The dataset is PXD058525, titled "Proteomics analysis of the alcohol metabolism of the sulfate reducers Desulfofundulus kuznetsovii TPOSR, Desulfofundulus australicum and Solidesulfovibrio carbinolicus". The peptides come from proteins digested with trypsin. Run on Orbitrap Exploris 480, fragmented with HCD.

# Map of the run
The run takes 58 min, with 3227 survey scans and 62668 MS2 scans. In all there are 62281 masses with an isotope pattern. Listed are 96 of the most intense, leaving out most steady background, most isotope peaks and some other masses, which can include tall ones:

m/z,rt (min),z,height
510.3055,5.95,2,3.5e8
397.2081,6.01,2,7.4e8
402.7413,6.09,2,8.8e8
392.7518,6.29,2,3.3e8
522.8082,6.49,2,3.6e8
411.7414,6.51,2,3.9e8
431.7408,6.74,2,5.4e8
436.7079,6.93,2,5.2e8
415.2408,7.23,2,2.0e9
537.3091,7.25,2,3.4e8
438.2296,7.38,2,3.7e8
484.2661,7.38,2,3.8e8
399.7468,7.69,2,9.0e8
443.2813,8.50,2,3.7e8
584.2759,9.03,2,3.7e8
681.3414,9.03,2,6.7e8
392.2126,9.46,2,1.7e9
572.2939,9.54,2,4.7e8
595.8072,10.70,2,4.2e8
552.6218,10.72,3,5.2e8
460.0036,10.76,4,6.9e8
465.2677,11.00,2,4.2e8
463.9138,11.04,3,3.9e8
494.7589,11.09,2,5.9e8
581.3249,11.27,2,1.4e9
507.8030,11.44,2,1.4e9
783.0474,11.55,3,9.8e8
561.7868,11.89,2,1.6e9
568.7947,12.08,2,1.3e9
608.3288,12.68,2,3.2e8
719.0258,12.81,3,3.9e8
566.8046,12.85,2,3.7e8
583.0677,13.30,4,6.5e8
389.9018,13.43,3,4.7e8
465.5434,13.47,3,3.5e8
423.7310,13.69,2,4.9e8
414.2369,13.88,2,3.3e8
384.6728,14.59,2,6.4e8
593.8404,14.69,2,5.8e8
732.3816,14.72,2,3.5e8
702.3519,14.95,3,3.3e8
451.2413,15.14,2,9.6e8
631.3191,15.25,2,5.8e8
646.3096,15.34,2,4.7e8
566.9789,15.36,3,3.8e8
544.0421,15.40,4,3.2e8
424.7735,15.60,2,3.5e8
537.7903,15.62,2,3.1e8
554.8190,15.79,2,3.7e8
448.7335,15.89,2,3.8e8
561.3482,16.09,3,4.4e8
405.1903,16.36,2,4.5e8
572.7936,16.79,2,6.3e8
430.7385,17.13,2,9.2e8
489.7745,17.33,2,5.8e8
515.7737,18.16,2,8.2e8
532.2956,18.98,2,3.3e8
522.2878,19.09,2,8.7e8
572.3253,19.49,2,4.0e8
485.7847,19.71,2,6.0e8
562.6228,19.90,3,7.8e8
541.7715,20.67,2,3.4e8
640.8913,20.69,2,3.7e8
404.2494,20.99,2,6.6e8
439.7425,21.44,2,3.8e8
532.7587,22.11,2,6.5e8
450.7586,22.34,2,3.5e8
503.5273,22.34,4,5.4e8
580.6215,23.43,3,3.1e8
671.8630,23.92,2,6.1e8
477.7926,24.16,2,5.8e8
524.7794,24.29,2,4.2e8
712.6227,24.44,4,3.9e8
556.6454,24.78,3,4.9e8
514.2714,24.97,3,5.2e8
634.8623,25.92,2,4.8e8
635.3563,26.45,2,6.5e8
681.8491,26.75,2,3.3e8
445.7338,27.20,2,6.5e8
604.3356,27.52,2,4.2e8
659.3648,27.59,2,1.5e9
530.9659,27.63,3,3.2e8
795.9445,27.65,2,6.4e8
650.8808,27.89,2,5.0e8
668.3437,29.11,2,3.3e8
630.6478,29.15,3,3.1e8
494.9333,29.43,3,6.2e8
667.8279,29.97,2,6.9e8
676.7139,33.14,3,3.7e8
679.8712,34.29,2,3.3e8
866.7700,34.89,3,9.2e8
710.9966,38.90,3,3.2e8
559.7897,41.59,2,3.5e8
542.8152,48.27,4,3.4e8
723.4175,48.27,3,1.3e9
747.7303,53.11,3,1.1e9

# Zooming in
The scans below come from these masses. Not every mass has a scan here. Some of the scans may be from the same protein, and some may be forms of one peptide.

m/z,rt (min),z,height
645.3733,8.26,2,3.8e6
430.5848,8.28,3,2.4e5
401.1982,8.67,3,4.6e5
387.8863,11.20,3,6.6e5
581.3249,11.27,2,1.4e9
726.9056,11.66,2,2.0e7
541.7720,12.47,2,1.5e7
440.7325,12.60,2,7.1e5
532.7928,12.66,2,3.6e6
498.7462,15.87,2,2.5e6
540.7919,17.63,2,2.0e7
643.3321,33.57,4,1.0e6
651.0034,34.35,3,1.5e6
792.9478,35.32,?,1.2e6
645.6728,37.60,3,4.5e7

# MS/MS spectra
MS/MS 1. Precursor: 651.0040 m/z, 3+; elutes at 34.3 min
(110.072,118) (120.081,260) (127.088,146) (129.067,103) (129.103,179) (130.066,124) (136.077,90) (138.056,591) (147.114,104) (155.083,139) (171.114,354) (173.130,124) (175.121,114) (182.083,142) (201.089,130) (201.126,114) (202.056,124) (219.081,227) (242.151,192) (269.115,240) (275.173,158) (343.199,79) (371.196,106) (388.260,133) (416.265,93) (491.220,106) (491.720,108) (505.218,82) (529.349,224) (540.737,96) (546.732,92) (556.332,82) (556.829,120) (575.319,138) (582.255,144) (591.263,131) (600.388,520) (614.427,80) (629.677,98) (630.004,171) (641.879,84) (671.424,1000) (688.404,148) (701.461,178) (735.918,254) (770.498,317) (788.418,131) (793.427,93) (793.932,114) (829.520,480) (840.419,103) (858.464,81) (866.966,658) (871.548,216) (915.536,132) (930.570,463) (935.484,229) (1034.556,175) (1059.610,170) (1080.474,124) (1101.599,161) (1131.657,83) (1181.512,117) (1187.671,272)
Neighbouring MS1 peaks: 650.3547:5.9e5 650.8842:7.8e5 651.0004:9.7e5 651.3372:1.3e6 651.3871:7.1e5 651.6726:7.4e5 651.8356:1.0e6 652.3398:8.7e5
Top candidate: AM(+15.99)FDERGWATVAALQLR - confident, 99%
Ions assigned:
(110.072,118) [unassigned] (120.081,260) [F immonium] (127.088,146) [unassigned] (129.067,103) [unassigned] (129.103,179) [unassigned] (130.066,124) [unassigned] (136.077,90) [unassigned] (138.056,591) [unassigned] (147.114,104) [unassigned] (155.083,139) [b2-CH4SO] (171.114,354) [unassigned] (173.130,124) [unassigned] (175.121,114) [y1] (182.083,142) [unassigned] (201.089,130) [unassigned] (201.126,114) [unassigned] (202.056,124) [unassigned] (219.081,227) [b2] (242.151,192) [unassigned] (269.115,240) [unassigned] (275.173,158) [unassigned] (343.199,79) [internal-ATVA] (371.196,106) [unassigned] (388.260,133) [unassigned] (416.265,93) [y3] (491.220,106) [unassigned] (491.720,108) [unassigned] (505.218,82) [b8²⁺] (529.349,224) [y4] (540.737,96) [b9²⁺] (546.732,92) [unassigned] (556.332,82) [unassigned] (556.829,120) [unassigned] (575.319,138) [unassigned] (582.255,144) [b10-H2O²⁺] (591.263,131) [b10²⁺] (600.388,520) [y5] (614.427,80) [unassigned] (629.677,98) [prec-CH4SO³⁺] (630.004,171) [unassigned] (641.879,84) [unassigned] (671.424,1000) [y6] (688.404,148) [unassigned] (701.461,178) [unassigned] (735.918,254) [y13²⁺] (770.498,317) [y7] (788.418,131) [unassigned] (793.427,93) [y14²⁺] (793.932,114) [y14²⁺ 13C] (829.520,480) [unassigned] (840.419,103) [unassigned] (858.464,81) [y15-NH3²⁺] (866.966,658) [y15²⁺] (871.548,216) [y8] (915.536,132) [unassigned] (930.570,463) [unassigned] (935.484,229) [unassigned] (1034.556,175) [unassigned] (1059.610,170) [unassigned] (1080.474,124) [b9] (1101.599,161) [unassigned] (1131.657,83) [unassigned] (1181.512,117) [b10] (1187.671,272) [unassigned]
Likely also present: IGAETGASILLGAK/2 at m/z 650.88, with y1 147.114, b2 171.114, b3 242.151, y3 275.173, b4 371.196, y4 388.260, y6 614.427, y7 701.461, y9 829.520, y10 930.570, y11 1059.610, y13 1187.671

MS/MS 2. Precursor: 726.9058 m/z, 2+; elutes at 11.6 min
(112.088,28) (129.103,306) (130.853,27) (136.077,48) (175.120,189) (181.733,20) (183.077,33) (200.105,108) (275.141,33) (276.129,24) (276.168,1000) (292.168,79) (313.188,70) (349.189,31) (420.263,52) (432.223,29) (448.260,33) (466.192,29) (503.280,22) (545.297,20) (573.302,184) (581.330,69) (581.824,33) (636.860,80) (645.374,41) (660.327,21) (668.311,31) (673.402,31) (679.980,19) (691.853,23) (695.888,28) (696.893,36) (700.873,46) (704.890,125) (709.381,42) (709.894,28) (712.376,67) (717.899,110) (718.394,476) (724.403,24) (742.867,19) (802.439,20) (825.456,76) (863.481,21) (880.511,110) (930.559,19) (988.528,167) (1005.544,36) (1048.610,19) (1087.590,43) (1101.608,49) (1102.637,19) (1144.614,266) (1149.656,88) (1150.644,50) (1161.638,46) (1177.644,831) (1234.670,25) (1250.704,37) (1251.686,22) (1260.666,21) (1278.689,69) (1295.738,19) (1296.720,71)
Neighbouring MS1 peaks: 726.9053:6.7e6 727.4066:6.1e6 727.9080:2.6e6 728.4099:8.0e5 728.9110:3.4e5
Top candidate: YKGVYLRPAETR - confident, 99%
Ions assigned:
(112.088,28) [R-NH3 immonium] (129.103,306) [unassigned] (130.853,27) [unassigned] (136.077,48) [Y immonium] (175.120,189) [y1] (181.733,20) [unassigned] (183.077,33) [unassigned] (200.105,108) [unassigned] (275.141,33) [b2-NH3] (276.129,24) [unassigned] (276.168,1000) [y2] (292.168,79) [b2] (313.188,70) [unassigned] (349.189,31) [b3] (420.263,52) [a4] (432.223,29) [unassigned] (448.260,33) [b4] (466.192,29) [unassigned] (503.280,22) [y8²⁺] (545.297,20) [unassigned] (573.302,184) [y5] (581.330,69) [y10²⁺] (581.824,33) [unassigned] (636.860,80) [y11-NH3²⁺] (645.374,41) [y11²⁺] (660.327,21) [unassigned] (668.311,31) [unassigned] (673.402,31) [unassigned] (679.980,19) [unassigned] (691.853,23) [unassigned] (695.888,28) [unassigned] (696.893,36) [unassigned] (700.873,46) [unassigned] (704.890,125) [unassigned] (709.381,42) [unassigned] (709.894,28) [unassigned] (712.376,67) [y6-NH3] (717.899,110) [prec-H2O²⁺] (718.394,476) [prec-NH3²⁺] (724.403,24) [b6] (742.867,19) [unassigned] (802.439,20) [unassigned] (825.456,76) [y7-NH3] (863.481,21) [b7-NH3] (880.511,110) [b7] (930.559,19) [unassigned] (988.528,167) [y8-NH3] (1005.544,36) [y8] (1048.610,19) [b9] (1087.590,43) [y9-NH3] (1101.608,49) [unassigned] (1102.637,19) [unassigned] (1144.614,266) [y10-NH3] (1149.656,88) [unassigned] (1150.644,50) [unassigned] (1161.638,46) [y10] (1177.644,831) [b10] (1234.670,25) [unassigned] (1250.704,37) [a11] (1251.686,22) [unassigned] (1260.666,21) [b11-H2O] (1278.689,69) [b11] (1295.738,19) [unassigned] (1296.720,71) [unassigned]

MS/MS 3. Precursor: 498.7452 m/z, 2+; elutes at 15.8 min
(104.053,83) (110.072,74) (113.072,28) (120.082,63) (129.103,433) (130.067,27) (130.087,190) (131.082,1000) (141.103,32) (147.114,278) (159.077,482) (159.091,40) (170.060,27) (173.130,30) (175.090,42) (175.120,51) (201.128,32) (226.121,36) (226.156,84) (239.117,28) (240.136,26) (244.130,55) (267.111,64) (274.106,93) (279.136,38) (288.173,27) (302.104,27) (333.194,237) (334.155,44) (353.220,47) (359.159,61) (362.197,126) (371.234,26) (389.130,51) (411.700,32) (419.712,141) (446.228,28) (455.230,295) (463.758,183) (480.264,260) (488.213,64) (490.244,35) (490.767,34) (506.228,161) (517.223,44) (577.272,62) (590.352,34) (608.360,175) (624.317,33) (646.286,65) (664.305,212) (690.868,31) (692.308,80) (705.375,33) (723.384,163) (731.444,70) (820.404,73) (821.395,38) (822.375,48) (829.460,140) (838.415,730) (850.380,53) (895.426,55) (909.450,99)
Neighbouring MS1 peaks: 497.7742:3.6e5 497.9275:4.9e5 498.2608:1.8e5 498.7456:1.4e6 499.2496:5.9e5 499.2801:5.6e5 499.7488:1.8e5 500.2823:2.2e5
Top candidate: SADDKFWK - confident, 99%
Ions assigned:
(104.053,83) [unassigned] (110.072,74) [unassigned] (113.072,28) [unassigned] (120.082,63) [F immonium] (129.103,433) [y1-H2O] (130.067,27) [unassigned] (130.087,190) [y1-NH3] (131.082,1000) [a2] (141.103,32) [unassigned] (147.114,278) [y1] (159.077,482) [b2] (159.091,40) [W immonium] (170.060,27) [unassigned] (173.130,30) [unassigned] (175.090,42) [unassigned] (175.120,51) [unassigned] (201.128,32) [unassigned] (226.121,36) [unassigned] (226.156,84) [unassigned] (239.117,28) [unassigned] (240.136,26) [unassigned] (244.130,55) [internal-DK] (267.111,64) [unassigned] (274.106,93) [b3] (279.136,38) [unassigned] (288.173,27) [unassigned] (302.104,27) [unassigned] (333.194,237) [y2] (334.155,44) [internal-FW] (353.220,47) [unassigned] (359.159,61) [internal-DDK] (362.197,126) [y5²⁺] (371.234,26) [unassigned] (389.130,51) [b4] (411.700,32) [unassigned] (419.712,141) [y6²⁺] (446.228,28) [y7-H2O²⁺] (455.230,295) [y7²⁺] (463.758,183) [unassigned] (480.264,260) [y3] (488.213,64) [unassigned] (490.244,35) [unassigned] (490.767,34) [unassigned] (506.228,161) [internal-DDKF] (517.223,44) [b5] (577.272,62) [unassigned] (590.352,34) [y4-H2O] (608.360,175) [y4] (624.317,33) [unassigned] (646.286,65) [b6-H2O] (664.305,212) [b6] (690.868,31) [unassigned] (692.308,80) [unassigned] (705.375,33) [y5-H2O] (723.384,163) [y5] (731.444,70) [unassigned] (820.404,73) [y6-H2O] (821.395,38) [y6-NH3] (822.375,48) [unassigned] (829.460,140) [unassigned] (838.415,730) [y6] (850.380,53) [b7] (895.426,55) [unassigned] (909.450,99) [y7]

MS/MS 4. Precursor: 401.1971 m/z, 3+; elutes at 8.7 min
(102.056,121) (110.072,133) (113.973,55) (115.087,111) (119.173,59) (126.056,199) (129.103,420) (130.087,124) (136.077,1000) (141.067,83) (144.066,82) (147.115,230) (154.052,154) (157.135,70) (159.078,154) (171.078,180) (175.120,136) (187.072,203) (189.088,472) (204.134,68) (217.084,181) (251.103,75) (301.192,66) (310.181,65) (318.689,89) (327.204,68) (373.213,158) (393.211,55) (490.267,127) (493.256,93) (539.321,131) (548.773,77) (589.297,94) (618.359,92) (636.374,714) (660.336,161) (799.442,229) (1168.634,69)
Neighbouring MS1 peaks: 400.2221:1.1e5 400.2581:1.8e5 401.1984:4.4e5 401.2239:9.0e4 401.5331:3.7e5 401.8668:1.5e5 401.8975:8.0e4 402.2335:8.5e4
Top candidate: SEGEYPTKYK - confident, 99%
Ions assigned:
(102.056,121) [E immonium] (110.072,133) [unassigned] (113.973,55) [unassigned] (115.087,111) [unassigned] (119.173,59) [unassigned] (126.056,199) [unassigned] (129.103,420) [y1-H2O] (130.087,124) [y1-NH3] (136.077,1000) [Y immonium] (141.067,83) [unassigned] (144.066,82) [unassigned] (147.115,230) [y1] (154.052,154) [unassigned] (157.135,70) [unassigned] (159.078,154) [internal-EG-CO] (171.078,180) [unassigned] (175.120,136) [unassigned] (187.072,203) [internal-EG] (189.088,472) [a2] (204.134,68) [unassigned] (217.084,181) [b2] (251.103,75) [unassigned] (301.192,66) [unassigned] (310.181,65) [y2] (318.689,89) [y5²⁺] (327.204,68) [internal-PTK] (373.213,158) [unassigned] (393.211,55) [unassigned] (490.267,127) [internal-YPTK] (493.256,93) [y8²⁺] (539.321,131) [y4] (548.773,77) [y9-H2O²⁺] (589.297,94) [unassigned] (618.359,92) [y5-H2O] (636.374,714) [y5] (660.336,161) [unassigned] (799.442,229) [y6] (1168.634,69) [unassigned]

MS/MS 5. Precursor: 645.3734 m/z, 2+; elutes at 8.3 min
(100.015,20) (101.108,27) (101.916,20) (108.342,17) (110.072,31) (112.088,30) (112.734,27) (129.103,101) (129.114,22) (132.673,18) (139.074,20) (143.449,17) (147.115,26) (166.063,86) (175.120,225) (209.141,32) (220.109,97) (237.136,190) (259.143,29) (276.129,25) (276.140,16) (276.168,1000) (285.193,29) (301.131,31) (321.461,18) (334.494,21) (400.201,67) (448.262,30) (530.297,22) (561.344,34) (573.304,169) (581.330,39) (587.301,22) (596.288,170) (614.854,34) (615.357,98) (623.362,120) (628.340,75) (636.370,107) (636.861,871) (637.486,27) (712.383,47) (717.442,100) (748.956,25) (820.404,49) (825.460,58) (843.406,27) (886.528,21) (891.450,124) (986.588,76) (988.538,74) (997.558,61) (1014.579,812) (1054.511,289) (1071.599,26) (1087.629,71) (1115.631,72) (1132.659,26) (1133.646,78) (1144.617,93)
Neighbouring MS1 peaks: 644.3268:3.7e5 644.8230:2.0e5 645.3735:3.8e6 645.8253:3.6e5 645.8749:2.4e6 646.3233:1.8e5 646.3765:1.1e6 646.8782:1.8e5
Against scan 2, this peptide measures about 163.06 Da lighter. Shared peaks include scan 2's y1, y2, y5 and y10²⁺. Moved by the same mass: that scan's b4 to 285.193 (b3 here), b6 to 561.344 (b5 here), b7 to 717.442 (b6 here), b10 to 1014.579 (b9 here), b11 to 1115.631 (b10 here).
Top candidate: KGVYLRPAETR - confident, 99%
Ions assigned:
(100.015,20) [unassigned] (101.108,27) [a1] (101.916,20) [unassigned] (108.342,17) [unassigned] (110.072,31) [unassigned] (112.088,30) [R-NH3 immonium] (112.734,27) [unassigned] (129.103,101) [unassigned] (129.114,22) [R immonium] (132.673,18) [unassigned] (139.074,20) [unassigned] (143.449,17) [unassigned] (147.115,26) [unassigned] (166.063,86) [unassigned] (175.120,225) [y1] (209.141,32) [unassigned] (220.109,97) [unassigned] (237.136,190) [unassigned] (259.143,29) [y2-NH3] (276.129,25) [unassigned] (276.140,16) [unassigned] (276.168,1000) [y2] (285.193,29) [b3] (301.131,31) [unassigned] (321.461,18) [unassigned] (334.494,21) [unassigned] (400.201,67) [unassigned] (448.262,30) [b4] (530.297,22) [unassigned] (561.344,34) [b5] (573.304,169) [y5] (581.330,39) [y10²⁺] (587.301,22) [unassigned] (596.288,170) [unassigned] (614.854,34) [unassigned] (615.357,98) [unassigned] (623.362,120) [unassigned] (628.340,75) [unassigned] (636.370,107) [prec-H2O²⁺] (636.861,871) [prec-NH3²⁺] (637.486,27) [unassigned] (712.383,47) [y6-NH3] (717.442,100) [b6] (748.956,25) [unassigned] (820.404,49) [unassigned] (825.460,58) [y7-NH3] (843.406,27) [unassigned] (886.528,21) [unassigned] (891.450,124) [unassigned] (986.588,76) [a9] (988.538,74) [y8-NH3] (997.558,61) [b9-NH3] (1014.579,812) [b9] (1054.511,289) [unassigned] (1071.599,26) [unassigned] (1087.629,71) [a10] (1115.631,72) [b10] (1132.659,26) [unassigned] (1133.646,78) [unassigned] (1144.617,93) [y10-NH3]

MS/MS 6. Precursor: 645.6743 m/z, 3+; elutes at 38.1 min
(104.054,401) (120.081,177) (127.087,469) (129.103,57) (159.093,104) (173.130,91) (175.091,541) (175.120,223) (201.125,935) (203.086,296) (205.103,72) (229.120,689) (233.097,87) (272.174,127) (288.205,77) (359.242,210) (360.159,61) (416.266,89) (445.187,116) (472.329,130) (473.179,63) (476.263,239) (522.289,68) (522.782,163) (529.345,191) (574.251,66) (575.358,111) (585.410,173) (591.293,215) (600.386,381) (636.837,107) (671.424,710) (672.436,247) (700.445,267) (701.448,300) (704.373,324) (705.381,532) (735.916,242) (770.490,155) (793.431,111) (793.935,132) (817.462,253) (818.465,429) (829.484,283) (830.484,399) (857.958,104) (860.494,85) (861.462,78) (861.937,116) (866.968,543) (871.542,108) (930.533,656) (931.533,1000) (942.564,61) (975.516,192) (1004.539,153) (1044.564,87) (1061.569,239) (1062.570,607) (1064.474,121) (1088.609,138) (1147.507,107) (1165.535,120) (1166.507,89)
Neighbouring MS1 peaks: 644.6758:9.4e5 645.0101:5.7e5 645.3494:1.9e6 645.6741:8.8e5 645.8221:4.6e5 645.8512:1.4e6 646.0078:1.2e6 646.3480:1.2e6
Compared with scan 1, the neutral mass is about 15.99 Da lighter. Recurring here: scan 1's y4, y5, y6, y7, y8, y13²⁺, y14²⁺ and y15²⁺. Moved by the same mass: that scan's b2 to 203.086, b9 to 1064.474.
Top candidate: AMFDERGWATVAALQLR - confident, 99%
Ions assigned:
(104.054,401) [M immonium] (120.081,177) [F immonium] (127.087,469) [unassigned] (129.103,57) [unassigned] (159.093,104) [W immonium] (173.130,91) [unassigned] (175.091,541) [a2] (175.120,223) [y1] (201.125,935) [unassigned] (203.086,296) [b2] (205.103,72) [unassigned] (229.120,689) [unassigned] (233.097,87) [unassigned] (272.174,127) [unassigned] (288.205,77) [y2] (359.242,210) [unassigned] (360.159,61) [unassigned] (416.266,89) [y3] (445.187,116) [unassigned] (472.329,130) [unassigned] (473.179,63) [unassigned] (476.263,239) [unassigned] (522.289,68) [unassigned] (522.782,163) [unassigned] (529.345,191) [y4] (574.251,66) [b10-H2O²⁺] (575.358,111) [unassigned] (585.410,173) [unassigned] (591.293,215) [unassigned] (600.386,381) [y5] (636.837,107) [unassigned] (671.424,710) [y6] (672.436,247) [unassigned] (700.445,267) [unassigned] (701.448,300) [unassigned] (704.373,324) [unassigned] (705.381,532) [unassigned] (735.916,242) [y13²⁺] (770.490,155) [y7] (793.431,111) [y14²⁺] (793.935,132) [y14²⁺ 13C] (817.462,253) [unassigned] (818.465,429) [unassigned] (829.484,283) [unassigned] (830.484,399) [unassigned] (857.958,104) [y15-H2O²⁺] (860.494,85) [unassigned] (861.462,78) [unassigned] (861.937,116) [unassigned] (866.968,543) [y15²⁺] (871.542,108) [y8] (930.533,656) [unassigned] (931.533,1000) [unassigned] (942.564,61) [unassigned] (975.516,192) [unassigned] (1004.539,153) [unassigned] (1044.564,87) [unassigned] (1061.569,239) [unassigned] (1062.570,607) [unassigned] (1064.474,121) [b9] (1088.609,138) [unassigned] (1147.507,107) [b10-H2O] (1165.535,120) [unassigned] (1166.507,89) [unassigned]
Likely also present: DLMTEDLIALR/2 at m/z 645.35, with b2 229.120, y3 359.242, b3 360.159, y4 472.329, y5 585.410, y7 829.484, y8 930.533, y9 1061.569

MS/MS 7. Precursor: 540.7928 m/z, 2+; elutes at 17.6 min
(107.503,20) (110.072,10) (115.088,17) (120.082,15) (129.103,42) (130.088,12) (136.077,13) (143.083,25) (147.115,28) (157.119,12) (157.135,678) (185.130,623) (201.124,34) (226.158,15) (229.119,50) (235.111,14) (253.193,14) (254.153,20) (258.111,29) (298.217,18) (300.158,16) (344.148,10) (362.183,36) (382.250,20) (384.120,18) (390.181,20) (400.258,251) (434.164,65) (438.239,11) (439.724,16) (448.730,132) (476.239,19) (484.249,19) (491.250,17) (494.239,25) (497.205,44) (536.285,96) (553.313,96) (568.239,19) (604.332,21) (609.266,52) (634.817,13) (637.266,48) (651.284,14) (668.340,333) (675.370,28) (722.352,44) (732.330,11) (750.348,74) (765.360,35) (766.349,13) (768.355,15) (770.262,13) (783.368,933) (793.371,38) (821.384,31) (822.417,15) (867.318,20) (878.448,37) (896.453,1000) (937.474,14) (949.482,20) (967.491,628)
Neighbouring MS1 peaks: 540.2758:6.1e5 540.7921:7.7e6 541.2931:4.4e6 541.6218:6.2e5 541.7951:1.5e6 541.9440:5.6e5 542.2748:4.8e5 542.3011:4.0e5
Top candidate: IALDDH(+15.99)PGVK - leaning, 75% / something unlisted - doubtful, 25%
Ions assigned:
(107.503,20) [unassigned] (110.072,10) [H immonium] (115.088,17) [unassigned] (120.082,15) [unassigned] (129.103,42) [y1-H2O] (130.088,12) [y1-NH3] (136.077,13) [unassigned] (143.083,25) [unassigned] (147.115,28) [y1] (157.119,12) [unassigned] (157.135,678) [a2] (185.130,623) [b2] (201.124,34) [internal-LD-CO] (226.158,15) [unassigned] (229.119,50) [internal-LD] (235.111,14) [unassigned] (253.193,14) [unassigned] (254.153,20) [internal-PGV] (258.111,29) [unassigned] (298.217,18) [b3] (300.158,16) [internal-ALD] (344.148,10) [internal-LDD] (362.183,36) [unassigned] (382.250,20) [y4-H2O] (384.120,18) [internal-DDH(+15.99)] (390.181,20) [unassigned] (400.258,251) [y4] (434.164,65) [unassigned] (438.239,11) [unassigned] (439.724,16) [y8-H2O²⁺] (448.730,132) [y8²⁺] (476.239,19) [unassigned] (484.249,19) [y9²⁺] (491.250,17) [unassigned] (494.239,25) [unassigned] (497.205,44) [internal-LDDH(+15.99)] (536.285,96) [y5-NH3] (553.313,96) [y5] (568.239,19) [unassigned] (604.332,21) [unassigned] (609.266,52) [unassigned] (634.817,13) [unassigned] (637.266,48) [unassigned] (651.284,14) [unassigned] (668.340,333) [y6] (675.370,28) [unassigned] (722.352,44) [unassigned] (732.330,11) [unassigned] (750.348,74) [unassigned] (765.360,35) [y7-H2O] (766.349,13) [y7-NH3] (768.355,15) [unassigned] (770.262,13) [unassigned] (783.368,933) [y7] (793.371,38) [unassigned] (821.384,31) [unassigned] (822.417,15) [unassigned] (867.318,20) [unassigned] (878.448,37) [y8-H2O] (896.453,1000) [y8] (937.474,14) [unassigned] (949.482,20) [y9-H2O] (967.491,628) [y9]

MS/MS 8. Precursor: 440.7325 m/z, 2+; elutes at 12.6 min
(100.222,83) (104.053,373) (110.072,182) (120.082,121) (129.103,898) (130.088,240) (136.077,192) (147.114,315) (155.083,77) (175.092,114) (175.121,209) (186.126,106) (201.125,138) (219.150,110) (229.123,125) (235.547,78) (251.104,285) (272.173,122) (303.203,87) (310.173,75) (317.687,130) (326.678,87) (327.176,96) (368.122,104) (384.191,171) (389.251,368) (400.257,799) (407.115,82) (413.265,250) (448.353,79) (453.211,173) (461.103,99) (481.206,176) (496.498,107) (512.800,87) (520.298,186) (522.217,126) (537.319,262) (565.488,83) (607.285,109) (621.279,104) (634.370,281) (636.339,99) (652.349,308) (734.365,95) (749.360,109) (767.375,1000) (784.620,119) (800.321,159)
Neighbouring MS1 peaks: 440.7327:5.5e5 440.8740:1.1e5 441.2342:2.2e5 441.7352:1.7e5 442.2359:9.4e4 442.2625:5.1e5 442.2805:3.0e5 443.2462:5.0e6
Top candidate: LDDHPGVK - confident, 99%
Ions assigned:
(100.222,83) [unassigned] (104.053,373) [unassigned] (110.072,182) [H immonium] (120.082,121) [unassigned] (129.103,898) [y1-H2O] (130.088,240) [y1-NH3] (136.077,192) [unassigned] (147.114,315) [y1] (155.083,77) [unassigned] (175.092,114) [unassigned] (175.121,209) [unassigned] (186.126,106) [unassigned] (201.125,138) [a2] (219.150,110) [unassigned] (229.123,125) [b2] (235.547,78) [unassigned] (251.104,285) [unassigned] (272.173,122) [unassigned] (303.203,87) [y3] (310.173,75) [unassigned] (317.687,130) [unassigned] (326.678,87) [y6²⁺] (327.176,96) [unassigned] (368.122,104) [internal-DDH] (384.191,171) [y7²⁺] (389.251,368) [unassigned] (400.257,799) [y4] (407.115,82) [unassigned] (413.265,250) [unassigned] (448.353,79) [unassigned] (453.211,173) [a4] (461.103,99) [unassigned] (481.206,176) [b4] (496.498,107) [unassigned] (512.800,87) [unassigned] (520.298,186) [y5-NH3] (522.217,126) [unassigned] (537.319,262) [y5] (565.488,83) [unassigned] (607.285,109) [unassigned] (621.279,104) [unassigned] (634.370,281) [unassigned] (636.339,99) [unassigned] (652.349,308) [y6] (734.365,95) [unassigned] (749.360,109) [y7-H2O] (767.375,1000) [y7] (784.620,119) [unassigned] (800.321,159) [unassigned]

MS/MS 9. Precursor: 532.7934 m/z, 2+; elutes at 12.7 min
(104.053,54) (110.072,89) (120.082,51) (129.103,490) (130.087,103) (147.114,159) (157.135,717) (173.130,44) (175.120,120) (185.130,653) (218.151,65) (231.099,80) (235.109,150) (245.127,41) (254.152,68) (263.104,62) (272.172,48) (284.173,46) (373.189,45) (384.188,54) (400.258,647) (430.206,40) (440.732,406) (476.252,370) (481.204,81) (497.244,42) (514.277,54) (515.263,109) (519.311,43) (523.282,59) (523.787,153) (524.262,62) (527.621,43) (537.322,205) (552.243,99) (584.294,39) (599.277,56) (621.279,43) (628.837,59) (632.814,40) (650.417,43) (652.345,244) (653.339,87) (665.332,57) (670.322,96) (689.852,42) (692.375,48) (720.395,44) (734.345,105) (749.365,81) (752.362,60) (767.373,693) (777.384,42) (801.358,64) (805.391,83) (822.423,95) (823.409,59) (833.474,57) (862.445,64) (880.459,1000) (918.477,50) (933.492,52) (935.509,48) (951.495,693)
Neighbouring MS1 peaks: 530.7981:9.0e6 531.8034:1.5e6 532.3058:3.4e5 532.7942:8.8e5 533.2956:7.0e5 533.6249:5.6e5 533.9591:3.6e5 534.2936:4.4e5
Relative to scan 8, the neutral mass is about 184.12 Da heavier. Recurring here: scan 8's y1, y4, y5, y6, y7 and y7²⁺. Moved by the same mass: that scan's b4 to 665.332 (b6 here).
Top candidate: IALDDHPGVK - confident, 99%
Ions assigned:
(104.053,54) [unassigned] (110.072,89) [H immonium] (120.082,51) [unassigned] (129.103,490) [y1-H2O] (130.087,103) [y1-NH3] (147.114,159) [y1] (157.135,717) [a2] (173.130,44) [unassigned] (175.120,120) [unassigned] (185.130,653) [b2] (218.151,65) [unassigned] (231.099,80) [unassigned] (235.109,150) [unassigned] (245.127,41) [unassigned] (254.152,68) [internal-PGV] (263.104,62) [unassigned] (272.172,48) [unassigned] (284.173,46) [unassigned] (373.189,45) [unassigned] (384.188,54) [y7²⁺] (400.258,647) [y4] (430.206,40) [unassigned] (440.732,406) [y8²⁺] (476.252,370) [y9²⁺] (481.204,81) [internal-LDDH] (497.244,42) [unassigned] (514.277,54) [unassigned] (515.263,109) [unassigned] (519.311,43) [unassigned] (523.282,59) [unassigned] (523.787,153) [prec-H2O²⁺] (524.262,62) [unassigned] (527.621,43) [unassigned] (537.322,205) [y5] (552.243,99) [unassigned] (584.294,39) [unassigned] (599.277,56) [unassigned] (621.279,43) [unassigned] (628.837,59) [unassigned] (632.814,40) [unassigned] (650.417,43) [unassigned] (652.345,244) [y6] (653.339,87) [unassigned] (665.332,57) [b6] (670.322,96) [unassigned] (689.852,42) [unassigned] (692.375,48) [unassigned] (720.395,44) [unassigned] (734.345,105) [unassigned] (749.365,81) [y7-H2O] (752.362,60) [unassigned] (767.373,693) [y7] (777.384,42) [unassigned] (801.358,64) [unassigned] (805.391,83) [unassigned] (822.423,95) [unassigned] (823.409,59) [unassigned] (833.474,57) [unassigned] (862.445,64) [y8-H2O] (880.459,1000) [y8] (918.477,50) [b9] (933.492,52) [y9-H2O] (935.509,48) [unassigned] (951.495,693) [y9]

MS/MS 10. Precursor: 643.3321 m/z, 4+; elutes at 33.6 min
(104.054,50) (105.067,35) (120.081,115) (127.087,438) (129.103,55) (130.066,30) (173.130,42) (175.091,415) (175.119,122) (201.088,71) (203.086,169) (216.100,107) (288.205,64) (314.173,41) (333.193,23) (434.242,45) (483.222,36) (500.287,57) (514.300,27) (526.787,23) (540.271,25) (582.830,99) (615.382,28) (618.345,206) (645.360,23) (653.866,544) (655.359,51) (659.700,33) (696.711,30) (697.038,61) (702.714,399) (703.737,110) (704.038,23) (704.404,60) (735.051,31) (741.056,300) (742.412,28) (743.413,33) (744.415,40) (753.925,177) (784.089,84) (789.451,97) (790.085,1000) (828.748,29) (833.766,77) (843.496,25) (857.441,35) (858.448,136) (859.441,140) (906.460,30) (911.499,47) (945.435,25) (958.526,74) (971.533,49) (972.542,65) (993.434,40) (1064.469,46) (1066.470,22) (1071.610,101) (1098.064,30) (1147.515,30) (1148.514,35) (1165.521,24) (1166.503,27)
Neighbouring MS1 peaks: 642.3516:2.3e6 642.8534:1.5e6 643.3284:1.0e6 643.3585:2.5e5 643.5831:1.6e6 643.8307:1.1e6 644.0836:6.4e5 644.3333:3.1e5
Against scan 6, this peptide measures about 635.30 Da heavier. Recurring here: scan 6's b2, b9 and y1.
Top candidate: AMFDERGWATVAALQLRNPMHR - confident, 99%
Ions assigned:
(104.054,50) [M immonium] (105.067,35) [unassigned] (120.081,115) [F immonium] (127.087,438) [unassigned] (129.103,55) [unassigned] (130.066,30) [unassigned] (173.130,42) [unassigned] (175.091,415) [a2] (175.119,122) [y1] (201.088,71) [unassigned] (203.086,169) [b2] (216.100,107) [unassigned] (288.205,64) [unassigned] (314.173,41) [unassigned] (333.193,23) [unassigned] (434.242,45) [unassigned] (483.222,36) [unassigned] (500.287,57) [unassigned] (514.300,27) [unassigned] (526.787,23) [unassigned] (540.271,25) [y4] (582.830,99) [y9²⁺] (615.382,28) [unassigned] (618.345,206) [y10²⁺] (645.360,23) [y11-NH3²⁺] (653.866,544) [y11²⁺] (655.359,51) [unassigned] (659.700,33) [y17³⁺] (696.711,30) [unassigned] (697.038,61) [unassigned] (702.714,399) [y18³⁺] (703.737,110) [unassigned] (704.038,23) [unassigned] (704.404,60) [unassigned] (735.051,31) [unassigned] (741.056,300) [y19³⁺] (742.412,28) [unassigned] (743.413,33) [unassigned] (744.415,40) [unassigned] (753.925,177) [y13²⁺] (784.089,84) [unassigned] (789.451,97) [y14²⁺] (790.085,1000) [y20³⁺] (828.748,29) [unassigned] (833.766,77) [y21³⁺] (843.496,25) [unassigned] (857.441,35) [unassigned] (858.448,136) [unassigned] (859.441,140) [unassigned] (906.460,30) [unassigned] (911.499,47) [unassigned] (945.435,25) [unassigned] (958.526,74) [unassigned] (971.533,49) [unassigned] (972.542,65) [unassigned] (993.434,40) [b8] (1064.469,46) [b9] (1066.470,22) [unassigned] (1071.610,101) [unassigned] (1098.064,30) [unassigned] (1147.515,30) [b10-H2O] (1148.514,35) [b10-H2O 13C] (1165.521,24) [b10] (1166.503,27) [unassigned]
Likely also present: EALIDEIPDIR/2 at m/z 642.35, with b2 201.088, y2 288.205, b3 314.173, y4 500.287, y6 742.412, y7 857.441

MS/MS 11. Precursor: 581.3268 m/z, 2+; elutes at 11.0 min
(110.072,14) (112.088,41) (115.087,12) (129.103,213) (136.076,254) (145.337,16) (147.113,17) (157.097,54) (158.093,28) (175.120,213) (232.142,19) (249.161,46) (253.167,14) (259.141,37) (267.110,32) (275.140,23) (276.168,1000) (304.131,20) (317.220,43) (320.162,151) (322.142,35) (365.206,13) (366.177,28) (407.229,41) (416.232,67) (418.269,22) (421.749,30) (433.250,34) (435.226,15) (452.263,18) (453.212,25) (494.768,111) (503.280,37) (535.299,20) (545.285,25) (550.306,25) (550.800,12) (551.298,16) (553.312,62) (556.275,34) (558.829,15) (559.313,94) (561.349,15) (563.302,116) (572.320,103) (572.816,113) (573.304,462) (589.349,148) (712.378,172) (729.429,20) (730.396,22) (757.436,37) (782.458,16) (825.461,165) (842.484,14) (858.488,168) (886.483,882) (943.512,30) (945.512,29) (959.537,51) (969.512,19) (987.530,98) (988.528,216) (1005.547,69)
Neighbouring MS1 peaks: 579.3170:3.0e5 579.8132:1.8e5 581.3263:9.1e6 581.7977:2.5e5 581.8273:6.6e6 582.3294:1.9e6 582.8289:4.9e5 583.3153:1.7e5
Compared with scan 5, this peptide measures about 128.09 Da lighter. Shared peaks include that scan's y1, y2 and y5. Shifted by that mass: that scan's b3 to 157.097 (b2 here), b4 to 320.162 (b3 here), b5 to 433.250 (b4 here), b6 to 589.349 (b5 here), b9 to 886.483 (b8 here).
Top candidate: GVYLRPAETR - confident, 99%
Ions assigned:
(110.072,14) [unassigned] (112.088,41) [R-NH3 immonium] (115.087,12) [unassigned] (129.103,213) [a2] (136.076,254) [Y immonium] (145.337,16) [unassigned] (147.113,17) [unassigned] (157.097,54) [b2] (158.093,28) [y1-NH3] (175.120,213) [y1] (232.142,19) [unassigned] (249.161,46) [unassigned] (253.167,14) [unassigned] (259.141,37) [y2-NH3] (267.110,32) [unassigned] (275.140,23) [unassigned] (276.168,1000) [y2] (304.131,20) [unassigned] (317.220,43) [unassigned] (320.162,151) [b3] (322.142,35) [unassigned] (365.206,13) [y6²⁺] (366.177,28) [unassigned] (407.229,41) [unassigned] (416.232,67) [unassigned] (418.269,22) [unassigned] (421.749,30) [y7²⁺] (433.250,34) [b4] (435.226,15) [unassigned] (452.263,18) [unassigned] (453.212,25) [unassigned] (494.768,111) [y8-NH3²⁺] (503.280,37) [y8²⁺] (535.299,20) [unassigned] (545.285,25) [unassigned] (550.306,25) [unassigned] (550.800,12) [unassigned] (551.298,16) [unassigned] (553.312,62) [unassigned] (556.275,34) [y5-NH3] (558.829,15) [unassigned] (559.313,94) [unassigned] (561.349,15) [unassigned] (563.302,116) [unassigned] (572.320,103) [prec-H2O²⁺] (572.816,113) [prec-NH3²⁺] (573.304,462) [y5] (589.349,148) [b5] (712.378,172) [y6-NH3] (729.429,20) [unassigned] (730.396,22) [unassigned] (757.436,37) [b7] (782.458,16) [unassigned] (825.461,165) [y7-NH3] (842.484,14) [y7] (858.488,168) [a8] (886.483,882) [b8] (943.512,30) [unassigned] (945.512,29) [unassigned] (959.537,51) [a9] (969.512,19) [b9-H2O] (987.530,98) [b9] (988.528,216) [y8-NH3] (1005.547,69) [y8]

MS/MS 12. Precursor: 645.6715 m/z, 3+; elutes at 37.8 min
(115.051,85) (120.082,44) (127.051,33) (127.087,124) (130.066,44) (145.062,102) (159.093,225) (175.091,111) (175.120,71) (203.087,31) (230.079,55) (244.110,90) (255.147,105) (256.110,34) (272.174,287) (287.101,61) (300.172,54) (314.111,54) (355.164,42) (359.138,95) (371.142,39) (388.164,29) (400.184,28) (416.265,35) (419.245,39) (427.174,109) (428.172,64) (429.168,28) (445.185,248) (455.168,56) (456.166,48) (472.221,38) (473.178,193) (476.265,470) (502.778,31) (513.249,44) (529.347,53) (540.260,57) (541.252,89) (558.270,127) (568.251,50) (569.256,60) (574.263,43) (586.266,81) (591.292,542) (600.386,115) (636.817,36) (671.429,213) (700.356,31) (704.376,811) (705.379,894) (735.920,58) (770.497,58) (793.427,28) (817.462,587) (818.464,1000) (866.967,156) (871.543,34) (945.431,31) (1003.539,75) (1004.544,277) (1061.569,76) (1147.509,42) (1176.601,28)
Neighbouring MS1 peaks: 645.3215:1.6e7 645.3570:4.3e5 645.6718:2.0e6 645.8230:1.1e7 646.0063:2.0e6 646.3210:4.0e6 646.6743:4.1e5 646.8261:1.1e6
Same precursor as scan 6 and at about the same time. The peaks in common include scan 6's y4, y5, y6, y7, y8, y13²⁺, y14²⁺ and y15²⁺.
Top candidate: AMFDERGWATVAALQLR - fairly confident, 90%
Ions assigned:
(115.051,85) [unassigned] (120.082,44) [F immonium] (127.051,33) [unassigned] (127.087,124) [unassigned] (130.066,44) [unassigned] (145.062,102) [unassigned] (159.093,225) [W immonium] (175.091,111) [a2] (175.120,71) [y1] (203.087,31) [b2] (230.079,55) [unassigned] (244.110,90) [unassigned] (255.147,105) [unassigned] (256.110,34) [unassigned] (272.174,287) [unassigned] (287.101,61) [unassigned] (300.172,54) [unassigned] (314.111,54) [unassigned] (355.164,42) [unassigned] (359.138,95) [unassigned] (371.142,39) [unassigned] (388.164,29) [unassigned] (400.184,28) [unassigned] (416.265,35) [y3] (419.245,39) [unassigned] (427.174,109) [unassigned] (428.172,64) [unassigned] (429.168,28) [unassigned] (445.185,248) [unassigned] (455.168,56) [unassigned] (456.166,48) [unassigned] (472.221,38) [unassigned] (473.178,193) [unassigned] (476.265,470) [unassigned] (502.778,31) [unassigned] (513.249,44) [unassigned] (529.347,53) [y4] (540.260,57) [unassigned] (541.252,89) [unassigned] (558.270,127) [unassigned] (568.251,50) [unassigned] (569.256,60) [unassigned] (574.263,43) [b10-H2O²⁺] (586.266,81) [unassigned] (591.292,542) [unassigned] (600.386,115) [y5] (636.817,36) [unassigned] (671.429,213) [y6] (700.356,31) [unassigned] (704.376,811) [unassigned] (705.379,894) [unassigned] (735.920,58) [y13²⁺] (770.497,58) [y7] (793.427,28) [y14²⁺] (817.462,587) [unassigned] (818.464,1000) [unassigned] (866.967,156) [y15²⁺] (871.543,34) [y8] (945.431,31) [unassigned] (1003.539,75) [unassigned] (1004.544,277) [unassigned] (1061.569,76) [unassigned] (1147.509,42) [b10-H2O] (1176.601,28) [unassigned]

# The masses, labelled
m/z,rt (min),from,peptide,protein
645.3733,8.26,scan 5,KGVYLRPAETR,sat
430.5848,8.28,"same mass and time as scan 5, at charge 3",KGVYLRPAETR,sat
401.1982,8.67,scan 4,SEGEYPTKYK,sat
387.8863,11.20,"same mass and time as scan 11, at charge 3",GVYLRPAETR,sat
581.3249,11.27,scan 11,GVYLRPAETR,sat
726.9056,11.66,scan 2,YKGVYLRPAETR,sat
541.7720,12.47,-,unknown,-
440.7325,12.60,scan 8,LDDHPGVK,sat
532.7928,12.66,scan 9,IALDDHPGVK,sat
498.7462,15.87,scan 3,SADDKFWK,sat
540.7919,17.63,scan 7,IALDDH(+15.99)PGVK (uncertain),"sat, if the peptide is right"
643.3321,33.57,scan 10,AMFDERGWATVAALQLRNPMHR,sat
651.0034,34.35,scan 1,AM(+15.99)FDERGWATVAALQLR,sat
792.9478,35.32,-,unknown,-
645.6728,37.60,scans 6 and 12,AMFDERGWATVAALQLR,sat

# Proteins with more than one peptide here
- Scans 1, 2, 3, 4, 5, 6, 8, 9, 10, 11 and 12: 9 peptides of sulfate adenylyltransferase (sat, A0A4P6HMC6, Solidesulfovibrio carbinolicus). These scans cover residues 143-160 and 178-219 of its 430 residues. Scan 7 may belong here too.